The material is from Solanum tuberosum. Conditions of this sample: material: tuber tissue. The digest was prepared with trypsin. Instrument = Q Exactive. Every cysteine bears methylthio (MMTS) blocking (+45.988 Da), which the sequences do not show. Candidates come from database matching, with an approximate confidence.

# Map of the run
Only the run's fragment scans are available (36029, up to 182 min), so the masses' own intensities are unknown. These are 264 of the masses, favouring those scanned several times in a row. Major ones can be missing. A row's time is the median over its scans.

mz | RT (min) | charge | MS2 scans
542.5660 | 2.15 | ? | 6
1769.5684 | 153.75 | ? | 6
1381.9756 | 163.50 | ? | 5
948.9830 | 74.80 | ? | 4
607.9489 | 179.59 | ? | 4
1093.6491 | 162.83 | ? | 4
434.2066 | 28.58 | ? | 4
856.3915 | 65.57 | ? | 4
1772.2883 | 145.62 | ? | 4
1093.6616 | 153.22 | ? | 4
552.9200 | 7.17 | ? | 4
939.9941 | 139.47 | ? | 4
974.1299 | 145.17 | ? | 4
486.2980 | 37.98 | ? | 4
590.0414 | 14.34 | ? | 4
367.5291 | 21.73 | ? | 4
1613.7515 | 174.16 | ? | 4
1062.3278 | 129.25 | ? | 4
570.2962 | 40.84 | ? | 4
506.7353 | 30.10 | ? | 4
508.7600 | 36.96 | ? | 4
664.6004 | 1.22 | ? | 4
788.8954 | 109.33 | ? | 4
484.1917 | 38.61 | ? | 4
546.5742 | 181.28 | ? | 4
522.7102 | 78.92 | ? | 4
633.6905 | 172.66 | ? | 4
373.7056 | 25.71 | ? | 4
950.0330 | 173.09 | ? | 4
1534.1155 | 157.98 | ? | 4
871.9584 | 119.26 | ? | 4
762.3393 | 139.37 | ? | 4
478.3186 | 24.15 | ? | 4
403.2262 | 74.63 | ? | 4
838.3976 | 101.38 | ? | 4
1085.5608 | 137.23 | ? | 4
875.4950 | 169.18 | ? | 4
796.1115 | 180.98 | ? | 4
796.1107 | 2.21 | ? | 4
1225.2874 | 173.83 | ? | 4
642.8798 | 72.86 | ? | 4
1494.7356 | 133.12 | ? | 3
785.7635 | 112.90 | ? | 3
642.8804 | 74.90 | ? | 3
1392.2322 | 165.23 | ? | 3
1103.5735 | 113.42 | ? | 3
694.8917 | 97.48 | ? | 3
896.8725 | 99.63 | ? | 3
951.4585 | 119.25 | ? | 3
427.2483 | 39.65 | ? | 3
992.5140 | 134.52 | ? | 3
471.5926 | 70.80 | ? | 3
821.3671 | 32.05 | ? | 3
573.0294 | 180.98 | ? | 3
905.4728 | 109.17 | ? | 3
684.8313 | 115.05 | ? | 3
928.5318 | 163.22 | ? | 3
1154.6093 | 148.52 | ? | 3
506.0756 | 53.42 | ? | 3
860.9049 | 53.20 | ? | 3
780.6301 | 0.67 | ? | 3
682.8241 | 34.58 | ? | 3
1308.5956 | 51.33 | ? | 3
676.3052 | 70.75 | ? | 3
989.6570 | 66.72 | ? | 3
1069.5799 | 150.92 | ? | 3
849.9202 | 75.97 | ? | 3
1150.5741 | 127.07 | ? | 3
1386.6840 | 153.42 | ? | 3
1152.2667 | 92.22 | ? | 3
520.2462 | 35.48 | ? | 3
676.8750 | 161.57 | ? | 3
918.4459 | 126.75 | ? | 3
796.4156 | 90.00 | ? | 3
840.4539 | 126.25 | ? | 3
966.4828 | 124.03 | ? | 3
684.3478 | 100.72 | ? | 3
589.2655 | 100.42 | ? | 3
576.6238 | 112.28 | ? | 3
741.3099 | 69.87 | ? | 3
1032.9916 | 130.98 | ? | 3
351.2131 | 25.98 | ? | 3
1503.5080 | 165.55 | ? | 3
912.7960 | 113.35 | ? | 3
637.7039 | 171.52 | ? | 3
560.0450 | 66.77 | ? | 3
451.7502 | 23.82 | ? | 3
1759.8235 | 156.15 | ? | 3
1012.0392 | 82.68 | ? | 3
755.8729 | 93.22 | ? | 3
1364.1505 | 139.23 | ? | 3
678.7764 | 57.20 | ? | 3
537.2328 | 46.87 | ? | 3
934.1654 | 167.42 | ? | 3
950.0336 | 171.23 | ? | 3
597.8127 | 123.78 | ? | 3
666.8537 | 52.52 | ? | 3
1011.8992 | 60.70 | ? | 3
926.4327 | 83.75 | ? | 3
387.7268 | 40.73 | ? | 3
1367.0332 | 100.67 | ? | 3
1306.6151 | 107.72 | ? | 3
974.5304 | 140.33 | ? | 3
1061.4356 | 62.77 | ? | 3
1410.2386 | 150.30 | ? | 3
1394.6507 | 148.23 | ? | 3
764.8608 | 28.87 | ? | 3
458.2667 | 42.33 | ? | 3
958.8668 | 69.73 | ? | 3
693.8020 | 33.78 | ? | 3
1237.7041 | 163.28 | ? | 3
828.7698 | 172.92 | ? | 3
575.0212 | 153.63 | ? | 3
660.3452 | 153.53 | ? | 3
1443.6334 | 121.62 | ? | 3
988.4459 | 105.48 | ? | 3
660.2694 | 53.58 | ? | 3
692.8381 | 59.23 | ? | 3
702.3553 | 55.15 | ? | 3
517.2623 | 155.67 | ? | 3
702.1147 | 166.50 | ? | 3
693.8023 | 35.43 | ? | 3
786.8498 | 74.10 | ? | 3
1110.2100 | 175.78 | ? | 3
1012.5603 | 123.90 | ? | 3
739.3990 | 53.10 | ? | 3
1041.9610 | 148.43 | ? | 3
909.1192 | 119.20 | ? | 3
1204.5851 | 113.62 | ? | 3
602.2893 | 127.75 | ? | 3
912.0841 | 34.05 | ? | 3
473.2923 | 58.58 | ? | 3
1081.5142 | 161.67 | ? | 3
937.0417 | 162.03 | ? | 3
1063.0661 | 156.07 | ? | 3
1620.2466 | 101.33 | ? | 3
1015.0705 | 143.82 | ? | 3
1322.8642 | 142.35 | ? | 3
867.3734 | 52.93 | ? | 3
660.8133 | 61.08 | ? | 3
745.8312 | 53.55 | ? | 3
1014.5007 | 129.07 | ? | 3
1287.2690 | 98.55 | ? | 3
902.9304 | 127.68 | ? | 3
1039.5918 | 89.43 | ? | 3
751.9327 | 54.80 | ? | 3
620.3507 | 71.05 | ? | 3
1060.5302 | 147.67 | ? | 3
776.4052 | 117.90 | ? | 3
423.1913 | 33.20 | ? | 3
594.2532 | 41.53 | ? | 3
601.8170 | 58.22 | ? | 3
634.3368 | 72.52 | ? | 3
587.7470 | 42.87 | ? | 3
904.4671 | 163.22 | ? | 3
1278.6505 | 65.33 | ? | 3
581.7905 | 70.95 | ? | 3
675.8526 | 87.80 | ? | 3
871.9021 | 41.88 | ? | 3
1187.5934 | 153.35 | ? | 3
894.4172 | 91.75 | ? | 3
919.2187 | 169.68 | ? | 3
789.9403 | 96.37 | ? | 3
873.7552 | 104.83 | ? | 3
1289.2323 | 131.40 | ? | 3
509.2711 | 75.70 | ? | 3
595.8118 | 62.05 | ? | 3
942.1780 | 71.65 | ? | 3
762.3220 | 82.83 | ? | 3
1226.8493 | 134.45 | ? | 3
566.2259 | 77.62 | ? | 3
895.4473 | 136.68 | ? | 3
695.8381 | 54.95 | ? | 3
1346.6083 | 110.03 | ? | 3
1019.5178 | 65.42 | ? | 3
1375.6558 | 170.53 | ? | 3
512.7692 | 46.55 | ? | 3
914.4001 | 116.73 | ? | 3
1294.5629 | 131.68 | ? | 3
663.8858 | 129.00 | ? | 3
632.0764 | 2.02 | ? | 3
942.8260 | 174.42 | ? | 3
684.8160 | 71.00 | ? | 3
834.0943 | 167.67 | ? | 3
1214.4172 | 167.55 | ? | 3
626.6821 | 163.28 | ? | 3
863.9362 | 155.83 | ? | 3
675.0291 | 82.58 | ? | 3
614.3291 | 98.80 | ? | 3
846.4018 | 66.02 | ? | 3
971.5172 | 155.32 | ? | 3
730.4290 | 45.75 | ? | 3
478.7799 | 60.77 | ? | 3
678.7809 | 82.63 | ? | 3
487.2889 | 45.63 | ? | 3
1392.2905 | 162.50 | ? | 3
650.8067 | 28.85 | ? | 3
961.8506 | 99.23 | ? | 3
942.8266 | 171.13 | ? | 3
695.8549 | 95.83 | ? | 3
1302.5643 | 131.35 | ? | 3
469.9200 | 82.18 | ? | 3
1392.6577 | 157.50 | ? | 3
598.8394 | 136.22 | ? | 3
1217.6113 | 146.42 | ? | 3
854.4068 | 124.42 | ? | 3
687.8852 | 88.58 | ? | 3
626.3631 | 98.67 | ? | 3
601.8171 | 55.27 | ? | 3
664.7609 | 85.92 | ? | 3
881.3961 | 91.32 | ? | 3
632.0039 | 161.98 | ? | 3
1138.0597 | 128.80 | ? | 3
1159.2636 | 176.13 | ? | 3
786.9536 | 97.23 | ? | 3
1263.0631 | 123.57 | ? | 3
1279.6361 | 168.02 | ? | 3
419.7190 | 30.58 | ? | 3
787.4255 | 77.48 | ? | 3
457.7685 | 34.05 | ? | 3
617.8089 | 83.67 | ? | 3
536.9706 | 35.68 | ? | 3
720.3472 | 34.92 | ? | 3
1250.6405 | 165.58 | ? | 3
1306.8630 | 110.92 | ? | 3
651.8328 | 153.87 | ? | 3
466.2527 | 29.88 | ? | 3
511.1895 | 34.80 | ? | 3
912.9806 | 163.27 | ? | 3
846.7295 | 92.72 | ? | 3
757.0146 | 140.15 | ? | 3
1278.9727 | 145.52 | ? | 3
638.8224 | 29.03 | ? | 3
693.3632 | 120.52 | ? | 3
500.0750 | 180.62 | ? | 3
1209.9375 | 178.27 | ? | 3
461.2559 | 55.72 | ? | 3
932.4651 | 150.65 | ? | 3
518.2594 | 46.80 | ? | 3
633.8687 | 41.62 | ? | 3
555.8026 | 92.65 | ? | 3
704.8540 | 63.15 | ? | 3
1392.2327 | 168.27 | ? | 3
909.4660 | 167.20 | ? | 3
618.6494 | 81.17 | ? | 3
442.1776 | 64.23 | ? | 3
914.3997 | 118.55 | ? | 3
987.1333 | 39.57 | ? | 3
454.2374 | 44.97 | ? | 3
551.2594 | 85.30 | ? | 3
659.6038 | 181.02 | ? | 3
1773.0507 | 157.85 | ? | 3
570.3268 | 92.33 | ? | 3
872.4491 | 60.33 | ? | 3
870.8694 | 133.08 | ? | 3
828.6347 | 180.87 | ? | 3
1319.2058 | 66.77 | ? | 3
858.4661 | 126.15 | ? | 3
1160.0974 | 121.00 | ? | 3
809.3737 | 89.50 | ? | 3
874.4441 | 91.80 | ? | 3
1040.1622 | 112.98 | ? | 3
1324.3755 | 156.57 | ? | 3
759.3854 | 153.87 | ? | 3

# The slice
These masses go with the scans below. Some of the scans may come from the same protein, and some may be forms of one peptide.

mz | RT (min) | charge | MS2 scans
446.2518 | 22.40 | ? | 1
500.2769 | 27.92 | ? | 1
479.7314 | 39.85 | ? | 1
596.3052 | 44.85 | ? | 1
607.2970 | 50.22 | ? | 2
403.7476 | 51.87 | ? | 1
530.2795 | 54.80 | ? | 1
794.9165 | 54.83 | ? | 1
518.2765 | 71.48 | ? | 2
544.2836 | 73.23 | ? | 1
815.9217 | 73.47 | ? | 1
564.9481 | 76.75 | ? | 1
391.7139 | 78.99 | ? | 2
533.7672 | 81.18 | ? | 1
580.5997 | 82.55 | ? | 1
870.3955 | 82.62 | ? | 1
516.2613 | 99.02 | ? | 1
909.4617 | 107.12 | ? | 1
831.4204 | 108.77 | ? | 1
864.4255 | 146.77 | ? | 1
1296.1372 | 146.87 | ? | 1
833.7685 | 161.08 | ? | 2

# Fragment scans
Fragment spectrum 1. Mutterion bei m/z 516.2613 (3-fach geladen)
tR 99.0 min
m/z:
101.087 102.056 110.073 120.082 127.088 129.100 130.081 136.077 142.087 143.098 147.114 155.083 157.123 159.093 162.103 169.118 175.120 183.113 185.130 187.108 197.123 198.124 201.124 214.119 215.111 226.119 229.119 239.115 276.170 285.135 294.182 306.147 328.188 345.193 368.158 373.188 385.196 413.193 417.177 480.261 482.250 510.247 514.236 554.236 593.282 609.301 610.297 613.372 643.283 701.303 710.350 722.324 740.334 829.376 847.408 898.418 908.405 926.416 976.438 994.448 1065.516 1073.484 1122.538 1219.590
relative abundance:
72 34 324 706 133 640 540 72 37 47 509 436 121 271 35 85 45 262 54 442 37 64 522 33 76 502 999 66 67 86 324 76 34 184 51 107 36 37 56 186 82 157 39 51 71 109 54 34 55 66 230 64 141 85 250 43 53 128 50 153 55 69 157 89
ID: IDVPGAFHTEWFK (confident)
Protein: a variant or close relative of 6-phosphogluconate dehydrogenase, decarboxylating (KY290_023927, A0ABQ7UP92)
Peak assignments:
  102.056 imm. E
  110.073 imm. H
  120.082 imm. F
  127.088 internal-PG-CO
  147.114 y1
  155.083 internal-PG
  159.093 imm. W
  201.124 a2
  226.119 internal-PGA
  229.119 b2
  239.115 internal-HT
  276.170 y2-H2O
  285.135 internal-FH
  294.182 y2
  328.188 b3
  368.158 internal-HTE
  373.188 internal-PGAF
  413.193 internal-GAFH
  417.177 internal-TEW
  480.261 y3
  510.247 internal-PGAFH
  554.236 internal-HTEW
  609.301 y4
  610.297 y10²⁺
  710.350 y5
  847.408 y6
  1065.516 y8
  1122.538 y9
  1219.590 y10

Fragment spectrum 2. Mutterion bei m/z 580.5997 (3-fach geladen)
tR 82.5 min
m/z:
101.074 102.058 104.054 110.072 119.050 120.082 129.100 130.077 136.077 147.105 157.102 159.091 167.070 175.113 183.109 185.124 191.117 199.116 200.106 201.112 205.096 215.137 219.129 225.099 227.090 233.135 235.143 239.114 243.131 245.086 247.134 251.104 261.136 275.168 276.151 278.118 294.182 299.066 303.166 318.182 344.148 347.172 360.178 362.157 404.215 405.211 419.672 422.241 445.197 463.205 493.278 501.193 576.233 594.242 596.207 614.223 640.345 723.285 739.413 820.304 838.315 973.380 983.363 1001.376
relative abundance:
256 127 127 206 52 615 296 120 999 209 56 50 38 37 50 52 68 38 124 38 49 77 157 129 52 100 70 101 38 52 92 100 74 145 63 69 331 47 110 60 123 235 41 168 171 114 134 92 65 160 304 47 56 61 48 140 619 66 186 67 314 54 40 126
ID: SHHTMEDYVFAQFK (confident)
Protein: protein-serine/threonine phosphatase (LOC102593800, M1AX69)
Peak assignments:
  104.054 imm. M
  110.072 imm. H
  120.082 imm. F
  136.077 imm. Y
  225.099 b2
  239.114 internal-HT
  294.182 y2
  318.182 internal-VFA
  344.148 b3-H2O
  347.172 internal-FAQ
  362.157 b3
  405.211 y3-NH3
  422.241 y3
  445.197 b4-H2O
  463.205 b4
  493.278 y4
  501.193 b8²⁺
  576.233 b5-H2O
  594.242 b5
  640.345 y5
  723.285 b6
  739.413 y6
  820.304 b7-H2O
  838.315 b7
  973.380 a8
  983.363 b8-H2O
  1001.376 b8

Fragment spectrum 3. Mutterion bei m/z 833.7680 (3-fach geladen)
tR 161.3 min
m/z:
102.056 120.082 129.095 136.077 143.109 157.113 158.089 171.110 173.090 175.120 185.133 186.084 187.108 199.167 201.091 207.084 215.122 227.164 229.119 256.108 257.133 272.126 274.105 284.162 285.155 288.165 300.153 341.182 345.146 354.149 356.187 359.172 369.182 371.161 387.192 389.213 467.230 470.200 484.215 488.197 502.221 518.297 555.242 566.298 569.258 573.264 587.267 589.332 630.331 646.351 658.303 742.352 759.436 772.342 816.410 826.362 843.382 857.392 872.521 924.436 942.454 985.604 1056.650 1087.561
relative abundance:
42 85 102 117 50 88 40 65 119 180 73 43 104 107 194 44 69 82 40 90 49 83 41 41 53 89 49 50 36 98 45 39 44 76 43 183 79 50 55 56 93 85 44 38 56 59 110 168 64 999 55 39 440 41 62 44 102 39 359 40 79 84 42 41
ID: AEATDVANAVLDGTDAILLGAETLR (confident)
Protein: Pyruvate kinase (KY290_005991, A0ABQ7WHM1)
Peak assignments:
  102.056 imm. E
  173.090 a2
  175.120 y1
  229.119 internal-LD
  272.126 b3
  274.105 internal-DGT
  285.155 internal-VAN
  488.197 b5
  518.297 y4
  569.258 b6-H2O
  587.267 b6
  589.332 y5
  646.351 y6
  658.303 b7
  759.436 y7
  772.342 b8
  826.362 b9-NH3
  843.382 b9
  872.521 y8
  924.436 b10-H2O
  942.454 b10
  985.604 y9
  1056.650 y10

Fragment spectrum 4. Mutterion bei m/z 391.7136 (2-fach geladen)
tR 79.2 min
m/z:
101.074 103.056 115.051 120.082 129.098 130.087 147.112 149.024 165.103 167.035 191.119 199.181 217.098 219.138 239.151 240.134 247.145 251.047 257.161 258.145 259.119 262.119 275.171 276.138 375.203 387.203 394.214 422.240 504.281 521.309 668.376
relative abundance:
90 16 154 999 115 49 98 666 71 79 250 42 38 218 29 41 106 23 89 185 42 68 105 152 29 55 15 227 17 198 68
ID: NFFIGGK (tentative)
Protein: Homoserine dehydrogenase family protein (M1BLZ4), if the peptide is right
Peak assignments:
  120.082 imm. F
  130.087 y1-NH3
  147.112 y1
  262.119 b2
  375.203 internal-FIGG
  504.281 y5-NH3
  521.309 y5
  668.376 y6

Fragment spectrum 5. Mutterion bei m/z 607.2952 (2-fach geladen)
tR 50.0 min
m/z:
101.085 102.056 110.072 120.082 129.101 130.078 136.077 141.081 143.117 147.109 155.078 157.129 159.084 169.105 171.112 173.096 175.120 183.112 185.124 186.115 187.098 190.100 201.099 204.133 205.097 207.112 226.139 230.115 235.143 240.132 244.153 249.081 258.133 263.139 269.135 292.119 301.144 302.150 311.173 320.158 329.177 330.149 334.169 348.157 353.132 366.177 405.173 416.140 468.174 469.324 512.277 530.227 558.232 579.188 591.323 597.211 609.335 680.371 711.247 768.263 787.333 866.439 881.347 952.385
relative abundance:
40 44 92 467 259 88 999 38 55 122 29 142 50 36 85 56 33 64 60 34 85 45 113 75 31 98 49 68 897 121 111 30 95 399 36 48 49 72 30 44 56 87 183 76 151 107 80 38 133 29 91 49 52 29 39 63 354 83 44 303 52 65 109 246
ID: [Acetyl]-ASFGEAPPGNPK (fairly confident)
Protein: Cytochrome c domain-containing protein (KY290_004218, A0ABQ7WXD4)
Peak assignments:
  102.056 imm. E
  120.082 imm. F
  129.101 y1-H2O
  320.158 a3
  330.149 b3-H2O
  348.157 b3
  405.173 b4
  512.277 y5
  609.335 y6
  680.371 y7
  866.439 y9
Likely also present: YVAIGNEDCGK [z=2] - y2 204.133, b2 263.139, y3 353.132, y6 711.247, y7 768.263, y8 881.347, y9 952.385

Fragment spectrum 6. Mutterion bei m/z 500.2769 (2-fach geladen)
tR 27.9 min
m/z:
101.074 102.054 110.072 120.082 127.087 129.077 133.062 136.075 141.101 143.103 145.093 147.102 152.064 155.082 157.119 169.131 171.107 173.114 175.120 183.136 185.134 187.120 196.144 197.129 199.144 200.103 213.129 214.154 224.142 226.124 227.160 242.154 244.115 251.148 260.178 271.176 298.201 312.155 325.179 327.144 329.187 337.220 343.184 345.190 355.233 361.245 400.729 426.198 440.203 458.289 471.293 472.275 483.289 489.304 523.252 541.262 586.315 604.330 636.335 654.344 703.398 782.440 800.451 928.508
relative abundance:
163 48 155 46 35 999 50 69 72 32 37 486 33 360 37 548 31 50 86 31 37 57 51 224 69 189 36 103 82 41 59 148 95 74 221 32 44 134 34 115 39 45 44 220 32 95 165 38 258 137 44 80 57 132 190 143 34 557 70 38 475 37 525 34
ID: AGAPVDQTIK (confident)
Protein: 6-phosphogluconate dehydrogenase, decarboxylating (KY290_023927, A0ABQ7UP92)
Peak assignments:
  200.103 b3
  312.155 internal-PVD
  361.245 y3
  400.729 y7²⁺
  471.293 y4-H2O
  472.275 y4-NH3
  489.304 y4
  541.262 internal-PVDQT
  586.315 y5-H2O
  604.330 y5
  654.344 internal-PVDQTI
  703.398 y6
  782.440 y7-H2O
  800.451 y7
  928.508 y9

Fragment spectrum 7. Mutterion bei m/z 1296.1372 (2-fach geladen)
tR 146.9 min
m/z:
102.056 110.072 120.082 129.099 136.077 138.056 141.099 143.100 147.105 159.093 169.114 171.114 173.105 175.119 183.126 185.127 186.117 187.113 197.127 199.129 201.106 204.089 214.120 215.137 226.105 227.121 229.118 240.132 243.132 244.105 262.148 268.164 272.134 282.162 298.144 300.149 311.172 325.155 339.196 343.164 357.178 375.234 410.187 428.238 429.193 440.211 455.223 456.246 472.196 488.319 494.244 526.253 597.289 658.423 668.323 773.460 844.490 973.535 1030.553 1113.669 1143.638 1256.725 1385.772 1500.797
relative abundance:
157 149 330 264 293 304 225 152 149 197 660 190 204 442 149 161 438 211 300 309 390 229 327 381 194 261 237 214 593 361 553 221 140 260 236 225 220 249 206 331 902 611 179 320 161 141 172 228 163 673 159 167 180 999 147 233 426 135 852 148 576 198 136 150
ID: IENVEGMGNFDEILGEADGIILSR (confident)
Protein: a variant or close relative of Pyruvate kinase (KY290_005991, A0ABQ7WHM1)
Peak assignments:
  102.056 imm. E
  120.082 imm. F
  171.114 internal-LG
  175.119 y1
  214.120 internal-NV
  215.137 a2
  229.118 internal-VE
  243.132 b2
  262.148 y2
  343.164 internal-ENV
  357.178 b3
  375.234 y3
  456.246 b4
  488.319 y4
  658.423 y6
  773.460 y7
  844.490 y8
  973.535 y9
  1030.553 y10
  1143.638 y11
  1256.725 y12
  1385.772 y13
  1500.797 y14

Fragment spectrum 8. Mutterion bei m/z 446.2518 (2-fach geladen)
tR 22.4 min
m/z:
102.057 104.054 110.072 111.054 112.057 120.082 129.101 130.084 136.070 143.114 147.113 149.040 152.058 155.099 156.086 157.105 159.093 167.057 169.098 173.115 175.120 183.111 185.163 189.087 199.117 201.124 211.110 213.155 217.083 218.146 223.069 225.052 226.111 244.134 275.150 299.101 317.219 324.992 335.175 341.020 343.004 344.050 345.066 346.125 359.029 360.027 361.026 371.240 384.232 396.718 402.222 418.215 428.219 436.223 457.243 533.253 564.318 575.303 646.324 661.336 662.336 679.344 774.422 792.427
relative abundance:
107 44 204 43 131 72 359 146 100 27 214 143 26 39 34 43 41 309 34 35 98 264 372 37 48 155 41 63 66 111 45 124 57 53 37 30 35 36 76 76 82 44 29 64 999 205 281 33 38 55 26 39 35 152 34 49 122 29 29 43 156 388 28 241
ID: VLDKTGMK (confident)
Protein: 6-phosphogluconate dehydrogenase, decarboxylating (KY290_023927, A0ABQ7UP92)
Peak assignments:
  104.054 imm. M
  129.101 y1-H2O
  147.113 y1
  185.163 a2
  335.175 y3
  396.718 y7²⁺
  418.215 y4-H2O
  436.223 y4
  564.318 y5
  661.336 y6-H2O
  679.344 y6
  774.422 y7-H2O
  792.427 y7

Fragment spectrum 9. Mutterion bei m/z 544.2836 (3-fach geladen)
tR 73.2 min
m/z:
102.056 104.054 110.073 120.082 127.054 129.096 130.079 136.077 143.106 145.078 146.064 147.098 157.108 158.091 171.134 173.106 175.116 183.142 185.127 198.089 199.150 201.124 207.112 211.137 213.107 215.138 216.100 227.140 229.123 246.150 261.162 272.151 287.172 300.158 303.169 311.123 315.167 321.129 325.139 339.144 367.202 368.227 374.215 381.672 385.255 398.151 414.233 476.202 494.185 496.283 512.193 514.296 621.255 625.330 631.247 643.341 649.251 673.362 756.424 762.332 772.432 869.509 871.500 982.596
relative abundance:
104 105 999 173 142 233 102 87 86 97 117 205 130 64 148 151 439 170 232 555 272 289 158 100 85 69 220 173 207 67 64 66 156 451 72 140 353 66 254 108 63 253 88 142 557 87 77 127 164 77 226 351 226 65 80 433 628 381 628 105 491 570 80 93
ID: [Acetyl]-MHSNHLLLEEPIR (confident)
Protein: Pyruvate kinase (KY290_005991, A0ABQ7WHM1)
Peak assignments:
  102.056 imm. E
  104.054 imm. M
  110.073 imm. H
  146.064 a1
  157.108 y1-H2O
  158.091 y1-NH3
  321.129 internal-HSN-H2O
  339.144 internal-HSN
  368.227 y3-NH3
  381.672 b6²⁺
  385.255 y3
  398.151 b3
  476.202 internal-HSNH
  494.185 b4-H2O
  496.283 y4-H2O
  512.193 b4
  514.296 y4
  621.255 a5
  625.330 y5-H2O
  631.247 b5-H2O
  643.341 y5
  649.251 b5
  756.424 y6
  762.332 b6
  869.509 y7
  982.596 y8

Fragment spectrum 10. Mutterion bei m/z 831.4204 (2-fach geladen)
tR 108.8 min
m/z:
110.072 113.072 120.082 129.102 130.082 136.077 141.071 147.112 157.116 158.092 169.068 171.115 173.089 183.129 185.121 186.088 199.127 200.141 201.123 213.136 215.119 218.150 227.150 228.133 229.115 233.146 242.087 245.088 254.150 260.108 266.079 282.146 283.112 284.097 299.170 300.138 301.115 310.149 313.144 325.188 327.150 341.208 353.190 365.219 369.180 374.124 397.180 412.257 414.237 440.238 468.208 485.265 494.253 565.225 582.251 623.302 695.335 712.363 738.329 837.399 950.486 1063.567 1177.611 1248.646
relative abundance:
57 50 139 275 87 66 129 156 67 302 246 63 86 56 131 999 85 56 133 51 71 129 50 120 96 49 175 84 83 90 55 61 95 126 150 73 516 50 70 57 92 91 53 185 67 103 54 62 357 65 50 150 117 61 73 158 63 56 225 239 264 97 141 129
ID: NADLANLLVDEEFAK (confident)
Protein: 6-phosphogluconate dehydrogenase, decarboxylating (KY290_023927, A0ABQ7UP92)
Peak assignments:
  120.082 imm. F
  129.102 y1-H2O
  147.112 y1
  158.092 a2
  186.088 b2
  200.141 y2-H2O
  201.123 y2-NH3
  218.150 y2
  228.133 internal-NL
  299.170 internal-LAN
  301.115 b3
  365.219 y3
  412.257 internal-LANL
  468.208 b5-NH3
  582.251 b6-NH3
  623.302 y5
  695.335 b7-NH3
  712.363 b7
  738.329 y6
  837.399 y7
  950.486 y8
  1063.567 y9
  1177.611 y10
  1248.646 y11

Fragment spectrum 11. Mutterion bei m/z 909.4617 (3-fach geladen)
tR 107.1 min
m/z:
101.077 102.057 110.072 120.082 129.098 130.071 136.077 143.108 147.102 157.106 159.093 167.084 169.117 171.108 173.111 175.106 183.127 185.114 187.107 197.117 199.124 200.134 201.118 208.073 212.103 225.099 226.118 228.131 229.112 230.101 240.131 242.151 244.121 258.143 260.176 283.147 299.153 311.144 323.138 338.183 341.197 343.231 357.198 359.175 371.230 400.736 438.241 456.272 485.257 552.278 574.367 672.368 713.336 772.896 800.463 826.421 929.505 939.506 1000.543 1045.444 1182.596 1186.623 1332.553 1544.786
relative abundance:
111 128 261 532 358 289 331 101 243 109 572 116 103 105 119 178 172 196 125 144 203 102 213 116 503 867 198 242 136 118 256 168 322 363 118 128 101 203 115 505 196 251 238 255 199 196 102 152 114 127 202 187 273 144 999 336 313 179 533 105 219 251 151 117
ID: SHLFNNILNEPNFWAEPESAIRK (confident)
Protein: protein-serine/threonine phosphatase (LOC102593800, M1AX69)
Peak assignments:
  110.072 imm. H
  120.082 imm. F
  159.093 imm. W
  212.103 internal-PN
  225.099 b2
  338.183 b3
  400.736 y7²⁺
  574.367 y5
  713.336 b6
  772.896 y13²⁺
  800.463 y7
  826.421 b7
  929.505 y8
  939.506 b8
  1000.543 y9
  1182.596 b10
  1186.623 y10
  1544.786 y13
Likely also present: LSGLLSEASFEEDFSGK [z=2] - b3 258.143, b4 371.230, y9 1045.444, y12 1332.553

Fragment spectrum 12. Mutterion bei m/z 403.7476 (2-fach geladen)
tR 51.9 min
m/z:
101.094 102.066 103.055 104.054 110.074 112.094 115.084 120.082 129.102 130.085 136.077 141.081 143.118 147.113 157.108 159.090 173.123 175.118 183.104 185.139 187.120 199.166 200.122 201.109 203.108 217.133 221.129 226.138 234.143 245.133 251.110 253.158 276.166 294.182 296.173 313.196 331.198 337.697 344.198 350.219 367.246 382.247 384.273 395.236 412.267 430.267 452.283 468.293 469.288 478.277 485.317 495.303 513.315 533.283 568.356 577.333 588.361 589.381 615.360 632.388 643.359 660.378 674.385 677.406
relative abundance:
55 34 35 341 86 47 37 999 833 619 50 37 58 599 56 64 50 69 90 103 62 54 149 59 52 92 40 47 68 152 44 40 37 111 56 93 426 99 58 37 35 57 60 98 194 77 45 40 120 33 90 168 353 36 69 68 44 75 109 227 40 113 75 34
ID: no peptide assigned

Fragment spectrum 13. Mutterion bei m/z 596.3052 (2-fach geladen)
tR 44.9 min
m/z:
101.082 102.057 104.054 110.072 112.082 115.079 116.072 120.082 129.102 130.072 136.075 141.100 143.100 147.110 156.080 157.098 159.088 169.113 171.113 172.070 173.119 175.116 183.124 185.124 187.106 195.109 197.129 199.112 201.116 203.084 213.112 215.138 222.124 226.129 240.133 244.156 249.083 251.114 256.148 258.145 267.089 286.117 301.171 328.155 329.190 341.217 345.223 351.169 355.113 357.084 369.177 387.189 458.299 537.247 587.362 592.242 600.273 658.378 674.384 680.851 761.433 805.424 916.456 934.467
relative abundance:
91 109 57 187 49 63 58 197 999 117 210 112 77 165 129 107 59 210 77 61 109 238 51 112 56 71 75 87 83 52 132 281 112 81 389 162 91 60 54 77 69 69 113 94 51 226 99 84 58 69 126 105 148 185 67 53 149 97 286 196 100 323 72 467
ID: EKEM[Oxidation]AELGLR (fairly confident)
Protein: 6-phosphogluconate dehydrogenase, decarboxylating (KY290_023927, A0ABQ7UP92)
Peak assignments:
  102.057 a1
  104.054 imm. M
  175.116 y1
  240.133 b2-H2O
  258.145 b2
  345.223 y3
  369.177 b3-H2O
  387.189 b3
  587.362 y5
  658.378 y6
  805.424 y7
  916.456 y8-H2O
  934.467 y8

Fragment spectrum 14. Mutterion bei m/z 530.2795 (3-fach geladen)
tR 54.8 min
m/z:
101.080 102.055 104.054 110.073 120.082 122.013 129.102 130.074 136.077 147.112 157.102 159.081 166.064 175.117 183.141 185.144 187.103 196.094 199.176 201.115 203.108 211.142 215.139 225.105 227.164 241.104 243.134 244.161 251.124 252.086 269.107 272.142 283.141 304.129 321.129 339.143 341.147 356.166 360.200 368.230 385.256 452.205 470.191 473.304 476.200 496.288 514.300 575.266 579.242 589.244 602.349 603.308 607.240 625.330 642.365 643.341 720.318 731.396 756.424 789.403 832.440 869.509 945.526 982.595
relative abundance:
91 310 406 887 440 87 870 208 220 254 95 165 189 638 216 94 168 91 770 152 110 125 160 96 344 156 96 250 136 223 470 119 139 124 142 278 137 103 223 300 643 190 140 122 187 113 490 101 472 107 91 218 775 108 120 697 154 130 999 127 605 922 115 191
Against scan 9, this peptide measures about 42.01 Da lighter. Shared peaks include scan 9's y3, y4, y5, y6, y7 and y8. Moved by the same mass: that scan's b5 to 607.240, b6 to 720.318.
ID: MHSNHLLLEEPIR (confident)
Protein: Pyruvate kinase (KY290_005991, A0ABQ7WHM1)
Peak assignments:
  102.055 imm. E
  104.054 imm. M
  110.073 imm. H
  175.117 y1
  211.142 internal-PI
  215.139 internal-LE-CO
  243.134 internal-LE
  269.107 b2
  321.129 internal-HSN-H2O
  339.143 internal-HSN
  368.230 y3-NH3
  385.256 y3
  476.200 internal-HSNH
  496.288 y4-H2O
  514.300 y4
  579.242 a5
  607.240 b5
  625.330 y5-H2O
  643.341 y5
  720.318 b6
  756.424 y6
  869.509 y7
  982.595 y8

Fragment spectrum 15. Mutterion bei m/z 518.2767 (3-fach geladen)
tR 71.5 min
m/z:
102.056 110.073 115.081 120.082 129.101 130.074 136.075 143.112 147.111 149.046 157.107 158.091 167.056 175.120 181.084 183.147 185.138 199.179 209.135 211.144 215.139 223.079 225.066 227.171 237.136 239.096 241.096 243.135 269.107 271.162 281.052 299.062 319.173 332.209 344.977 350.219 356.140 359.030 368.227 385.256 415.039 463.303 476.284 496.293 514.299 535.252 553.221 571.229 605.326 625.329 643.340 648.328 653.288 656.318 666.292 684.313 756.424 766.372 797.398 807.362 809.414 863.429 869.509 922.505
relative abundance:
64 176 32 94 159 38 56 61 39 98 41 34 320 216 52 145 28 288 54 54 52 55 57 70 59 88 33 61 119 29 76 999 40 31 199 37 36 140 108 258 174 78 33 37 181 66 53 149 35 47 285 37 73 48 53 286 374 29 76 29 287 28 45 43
ID: MHSTNLLLEEPIR (confident)
Protein: a variant or close relative of Pyruvate kinase (KY290_005991, A0ABQ7WHM1)
Peak assignments:
  102.056 imm. E
  110.073 imm. H
  157.107 y1-H2O
  158.091 y1-NH3
  175.120 y1
  269.107 b2
  356.140 b3
  368.227 y3-NH3
  385.256 y3
  496.293 y4-H2O
  514.299 y4
  553.221 b5-H2O
  571.229 b5
  625.329 y5-H2O
  643.340 y5
  656.318 a6
  684.313 b6
  756.424 y6
  797.398 b7
  869.509 y7

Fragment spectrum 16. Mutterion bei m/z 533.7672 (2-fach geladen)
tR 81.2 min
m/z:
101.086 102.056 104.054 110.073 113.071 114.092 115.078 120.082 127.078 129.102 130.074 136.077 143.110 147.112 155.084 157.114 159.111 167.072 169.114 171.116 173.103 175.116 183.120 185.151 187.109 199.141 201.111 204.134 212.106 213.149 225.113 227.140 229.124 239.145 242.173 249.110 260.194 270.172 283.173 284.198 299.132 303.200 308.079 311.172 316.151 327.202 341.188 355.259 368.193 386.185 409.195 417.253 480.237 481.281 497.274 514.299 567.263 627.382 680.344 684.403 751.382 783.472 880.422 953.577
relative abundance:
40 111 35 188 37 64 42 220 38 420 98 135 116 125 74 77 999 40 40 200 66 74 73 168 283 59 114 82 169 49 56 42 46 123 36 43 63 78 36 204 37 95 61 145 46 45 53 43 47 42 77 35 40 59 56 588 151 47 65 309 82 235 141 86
ID: SVEAISACLK (confident)
Protein: Pyruvate kinase (KY290_005991, A0ABQ7WHM1)
Peak assignments:
  129.102 y1-H2O
  147.112 y1
  159.111 a2
  187.109 b2
  260.194 y2
  316.151 b3
  409.195 y3
  480.237 y4
  567.263 y5
  680.344 y6
  751.382 y7
  880.422 y8

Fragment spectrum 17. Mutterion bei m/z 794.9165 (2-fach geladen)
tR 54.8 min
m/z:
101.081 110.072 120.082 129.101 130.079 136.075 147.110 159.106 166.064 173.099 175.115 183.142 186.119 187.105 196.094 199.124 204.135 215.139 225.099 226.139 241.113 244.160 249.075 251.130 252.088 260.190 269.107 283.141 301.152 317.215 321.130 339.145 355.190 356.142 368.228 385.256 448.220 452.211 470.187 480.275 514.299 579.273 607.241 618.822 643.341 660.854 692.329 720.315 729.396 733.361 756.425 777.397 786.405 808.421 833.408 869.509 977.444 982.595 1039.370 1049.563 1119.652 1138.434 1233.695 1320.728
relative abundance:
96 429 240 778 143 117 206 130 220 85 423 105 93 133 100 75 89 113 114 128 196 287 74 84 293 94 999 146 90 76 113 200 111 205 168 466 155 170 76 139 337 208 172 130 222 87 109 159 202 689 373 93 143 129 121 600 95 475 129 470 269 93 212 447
The same neutral mass as scan 14, at another charge and at about the same time. Recurring here: that scan's b2, b5, y3, y4, y5, y6, y7 and y8.
ID: MHSNHLLLEEPIR (confident)
Protein: Pyruvate kinase (KY290_005991, A0ABQ7WHM1)
Peak assignments:
  110.072 imm. H
  225.099 internal-HS
  241.113 a2
  269.107 b2
  356.142 b3
  368.228 y3-NH3
  385.256 y3
  514.299 y4
  607.241 b5
  643.341 y5
  729.396 y12²⁺
  756.425 y6
  786.405 p-NH3²⁺
  833.408 b7
  869.509 y7
  982.595 y8
  1119.652 y9
  1233.695 y10
  1320.728 y11

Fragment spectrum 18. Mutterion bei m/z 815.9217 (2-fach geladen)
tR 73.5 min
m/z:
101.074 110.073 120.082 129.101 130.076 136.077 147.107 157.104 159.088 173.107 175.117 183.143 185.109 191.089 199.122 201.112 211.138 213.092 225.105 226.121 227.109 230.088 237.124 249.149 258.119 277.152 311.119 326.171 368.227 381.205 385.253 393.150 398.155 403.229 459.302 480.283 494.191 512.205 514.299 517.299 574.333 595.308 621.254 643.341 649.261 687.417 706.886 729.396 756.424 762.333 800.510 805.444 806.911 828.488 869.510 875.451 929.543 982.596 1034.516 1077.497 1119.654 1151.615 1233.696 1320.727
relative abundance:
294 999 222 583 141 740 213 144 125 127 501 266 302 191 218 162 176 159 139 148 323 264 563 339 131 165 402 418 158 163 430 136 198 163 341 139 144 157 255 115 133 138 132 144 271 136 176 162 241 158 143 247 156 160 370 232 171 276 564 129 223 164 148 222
The same neutral mass as scan 9, at another charge and at about the same time. Shared peaks include scan 9's b5, b6, y3, y4, y5, y6, y7 and y8.
ID: [Acetyl]-MHSNHLLLEEPIR (confident)
Protein: Pyruvate kinase (KY290_005991, A0ABQ7WHM1)
Peak assignments:
  110.073 imm. H
  175.117 y1
  311.119 b2
  368.227 y3-NH3
  385.253 y3
  398.155 b3
  514.299 y4
  621.254 a5
  643.341 y5
  649.261 b5
  729.396 y12²⁺
  756.424 y6
  762.333 b6
  806.911 p-H2O²⁺
  869.510 y7
  982.596 y8
  1119.654 y9
  1233.696 y10
  1320.727 y11

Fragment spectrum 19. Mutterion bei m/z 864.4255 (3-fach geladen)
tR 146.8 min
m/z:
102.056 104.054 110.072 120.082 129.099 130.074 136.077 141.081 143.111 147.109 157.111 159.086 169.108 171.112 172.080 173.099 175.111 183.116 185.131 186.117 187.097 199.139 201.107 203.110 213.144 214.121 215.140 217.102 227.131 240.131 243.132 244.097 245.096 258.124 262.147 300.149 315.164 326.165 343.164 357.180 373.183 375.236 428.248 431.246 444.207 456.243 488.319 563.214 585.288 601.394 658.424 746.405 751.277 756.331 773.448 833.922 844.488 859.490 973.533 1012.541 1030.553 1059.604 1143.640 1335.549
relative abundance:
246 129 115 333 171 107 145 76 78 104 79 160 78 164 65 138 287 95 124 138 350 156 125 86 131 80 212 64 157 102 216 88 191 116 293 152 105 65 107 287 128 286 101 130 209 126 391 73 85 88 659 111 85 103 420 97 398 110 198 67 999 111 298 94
The same neutral mass as scan 7, at another charge and at about the same time. Recurring here: that scan's y3, y4, y6, y7, y8, y9, y10 and y11.
ID: IENVEGMGNFDEILGEADGIILSR (confident)
Protein: a variant or close relative of Pyruvate kinase (KY290_005991, A0ABQ7WHM1)
Peak assignments:
  102.056 imm. E
  104.054 imm. M
  120.082 imm. F
  171.112 internal-LG
  215.140 a2
  243.132 b2
  262.147 y2
  343.164 internal-ENV
  357.180 b3
  375.236 y3
  428.248 a4
  456.243 b4
  488.319 y4
  585.288 b5
  601.394 y5
  658.424 y6
  756.331 b7-NH3
  773.448 y7
  844.488 y8
  973.533 y9
  1012.541 y10-H2O
  1030.553 y10
  1143.640 y11
  1335.549 b12

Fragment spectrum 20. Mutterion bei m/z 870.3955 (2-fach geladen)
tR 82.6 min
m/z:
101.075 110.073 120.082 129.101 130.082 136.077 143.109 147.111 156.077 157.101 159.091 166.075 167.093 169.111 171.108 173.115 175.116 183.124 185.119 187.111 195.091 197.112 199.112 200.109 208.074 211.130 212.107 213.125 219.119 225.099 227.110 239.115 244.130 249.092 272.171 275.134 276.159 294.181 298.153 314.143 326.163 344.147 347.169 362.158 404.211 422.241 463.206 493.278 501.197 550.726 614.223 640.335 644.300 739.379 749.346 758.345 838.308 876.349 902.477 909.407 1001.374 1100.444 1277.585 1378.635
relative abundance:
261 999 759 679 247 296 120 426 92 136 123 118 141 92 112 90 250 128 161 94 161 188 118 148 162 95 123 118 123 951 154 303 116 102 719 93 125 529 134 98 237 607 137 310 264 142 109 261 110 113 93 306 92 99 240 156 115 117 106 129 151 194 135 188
Same neutral mass as scan 2, at another charge and at about the same time. Recurring here: that scan's b4, b7, b8, b8²⁺, y2, y3, y4 and y5.
ID: SHHTMEDYVFAQFK (confident)
Protein: protein-serine/threonine phosphatase (LOC102593800, M1AX69)
Peak assignments:
  110.073 imm. H
  120.082 imm. F
  129.101 y1-H2O
  136.077 imm. Y
  147.111 y1
  225.099 b2
  239.115 internal-HT
  294.181 y2
  344.147 b3-H2O
  347.169 internal-FAQ
  362.158 b3
  422.241 y3
  463.206 b4
  493.278 y4
  501.197 b8²⁺
  550.726 b9²⁺
  640.335 y5
  749.346 y12-H2O²⁺
  758.345 y12²⁺
  838.308 b7
  902.477 y7
  1001.374 b8
  1100.444 b9
  1277.585 y10
  1378.635 y11

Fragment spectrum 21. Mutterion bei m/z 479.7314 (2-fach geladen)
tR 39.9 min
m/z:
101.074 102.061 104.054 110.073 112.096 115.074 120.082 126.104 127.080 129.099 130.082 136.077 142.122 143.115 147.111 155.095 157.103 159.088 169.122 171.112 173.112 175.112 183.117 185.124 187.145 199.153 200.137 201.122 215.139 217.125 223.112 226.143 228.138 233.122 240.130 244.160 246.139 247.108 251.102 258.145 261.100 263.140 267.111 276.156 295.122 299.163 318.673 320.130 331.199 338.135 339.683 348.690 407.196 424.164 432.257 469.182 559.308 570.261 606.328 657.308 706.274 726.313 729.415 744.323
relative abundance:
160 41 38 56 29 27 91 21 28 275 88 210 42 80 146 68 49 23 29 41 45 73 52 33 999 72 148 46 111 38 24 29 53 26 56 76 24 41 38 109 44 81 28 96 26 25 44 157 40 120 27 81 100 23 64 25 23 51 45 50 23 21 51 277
ID: TLSSYMEK (confident)
Protein: 6-phosphogluconate dehydrogenase, decarboxylating (KY290_023927, A0ABQ7UP92)
Peak assignments:
  104.054 imm. M
  136.077 imm. Y
  147.111 y1
  187.145 a2
  201.122 internal-LS
  215.139 b2
  251.102 internal-SY
  258.145 y2-H2O
  276.156 y2
  338.135 internal-SSY
  407.196 y3
  570.261 y4
  726.313 y6-H2O
  744.323 y6

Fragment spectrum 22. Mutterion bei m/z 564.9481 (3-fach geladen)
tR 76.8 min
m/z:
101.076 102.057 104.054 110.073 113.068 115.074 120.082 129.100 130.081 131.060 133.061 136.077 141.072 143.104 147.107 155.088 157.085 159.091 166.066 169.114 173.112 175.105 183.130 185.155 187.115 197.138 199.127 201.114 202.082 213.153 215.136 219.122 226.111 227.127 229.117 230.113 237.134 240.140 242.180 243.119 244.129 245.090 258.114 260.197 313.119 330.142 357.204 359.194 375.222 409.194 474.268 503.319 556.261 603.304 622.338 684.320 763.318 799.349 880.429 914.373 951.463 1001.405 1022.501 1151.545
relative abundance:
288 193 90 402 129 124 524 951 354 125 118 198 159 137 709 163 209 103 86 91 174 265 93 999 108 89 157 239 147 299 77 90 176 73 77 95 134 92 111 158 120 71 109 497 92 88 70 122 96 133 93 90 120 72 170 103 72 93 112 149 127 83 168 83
ID: VLSNQEAADCIKDIK (fairly confident)
Protein: protein-serine/threonine phosphatase (LOC102593800, M1AX69)
Peak assignments:
  102.057 imm. E
  260.197 y2
  375.222 y3
  503.319 y4
  880.429 y7
  951.463 y8
  1022.501 y9
  1151.545 y10

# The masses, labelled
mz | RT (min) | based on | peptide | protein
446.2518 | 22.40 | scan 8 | VLDKTGMK | 6-phosphogluconate dehydrogenase, decarboxylating (A0ABQ7UP92)
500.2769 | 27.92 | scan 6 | AGAPVDQTIK | 6-phosphogluconate dehydrogenase, decarboxylating (A0ABQ7UP92)
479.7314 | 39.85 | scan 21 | TLSSYMEK | 6-phosphogluconate dehydrogenase, decarboxylating (A0ABQ7UP92)
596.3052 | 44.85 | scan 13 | EKEM[Oxidation]AELGLR | 6-phosphogluconate dehydrogenase, decarboxylating (A0ABQ7UP92)
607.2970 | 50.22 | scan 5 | [Acetyl]-ASFGEAPPGNPK | Cytochrome c domain-containing protein (A0ABQ7WXD4)
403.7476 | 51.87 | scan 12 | not assigned | -
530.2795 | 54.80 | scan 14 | MHSNHLLLEEPIR | Pyruvate kinase (A0ABQ7WHM1)
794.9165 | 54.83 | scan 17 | MHSNHLLLEEPIR | Pyruvate kinase (A0ABQ7WHM1)
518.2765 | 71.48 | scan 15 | MHSTNLLLEEPIR | a variant or close relative of Pyruvate kinase (A0ABQ7WHM1)
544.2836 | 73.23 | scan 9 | [Acetyl]-MHSNHLLLEEPIR | Pyruvate kinase (A0ABQ7WHM1)
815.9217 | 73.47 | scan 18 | [Acetyl]-MHSNHLLLEEPIR | Pyruvate kinase (A0ABQ7WHM1)
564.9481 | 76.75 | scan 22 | VLSNQEAADCIKDIK | protein-serine/threonine phosphatase (M1AX69)
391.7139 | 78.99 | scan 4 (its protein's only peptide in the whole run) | NFFIGGK (only a guess) | Homoserine dehydrogenase family protein (M1BLZ4), if the peptide is right (rests on one peptide)
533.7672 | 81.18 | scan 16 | SVEAISACLK | Pyruvate kinase (A0ABQ7WHM1)
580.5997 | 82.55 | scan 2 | SHHTMEDYVFAQFK | protein-serine/threonine phosphatase (M1AX69)
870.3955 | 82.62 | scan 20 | SHHTMEDYVFAQFK | protein-serine/threonine phosphatase (M1AX69)
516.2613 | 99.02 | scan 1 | IDVPGAFHTEWFK | a variant or close relative of 6-phosphogluconate dehydrogenase, decarboxylating (A0ABQ7UP92)
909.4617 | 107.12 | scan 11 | SHLFNNILNEPNFWAEPESAIRK | protein-serine/threonine phosphatase (M1AX69)
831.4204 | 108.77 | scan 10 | NADLANLLVDEEFAK | 6-phosphogluconate dehydrogenase, decarboxylating (A0ABQ7UP92)
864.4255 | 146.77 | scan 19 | IENVEGMGNFDEILGEADGIILSR | a variant or close relative of Pyruvate kinase (A0ABQ7WHM1)
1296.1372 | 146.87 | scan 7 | IENVEGMGNFDEILGEADGIILSR | a variant or close relative of Pyruvate kinase (A0ABQ7WHM1)
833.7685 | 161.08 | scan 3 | AEATDVANAVLDGTDAILLGAETLR | Pyruvate kinase (A0ABQ7WHM1)

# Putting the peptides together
- Scans 1, 6, 8, 10, 13 and 21: 6 peptides of 6-phosphogluconate dehydrogenase, decarboxylating (KY290_023927, A0ABQ7UP92) or of its close relatives.
- Scans 2, 11, 20 and 22: 3 peptides of protein-serine/threonine phosphatase (LOC102593800, M1AX69). These scans cover residues 44-57, 84-106 and 238-252 of its 282 residues.
- Scans 3, 7, 9, 14, 15, 16, 17, 18 and 19: 5 peptides of Pyruvate kinase (KY290_005991, A0ABQ7WHM1) or of its close relatives.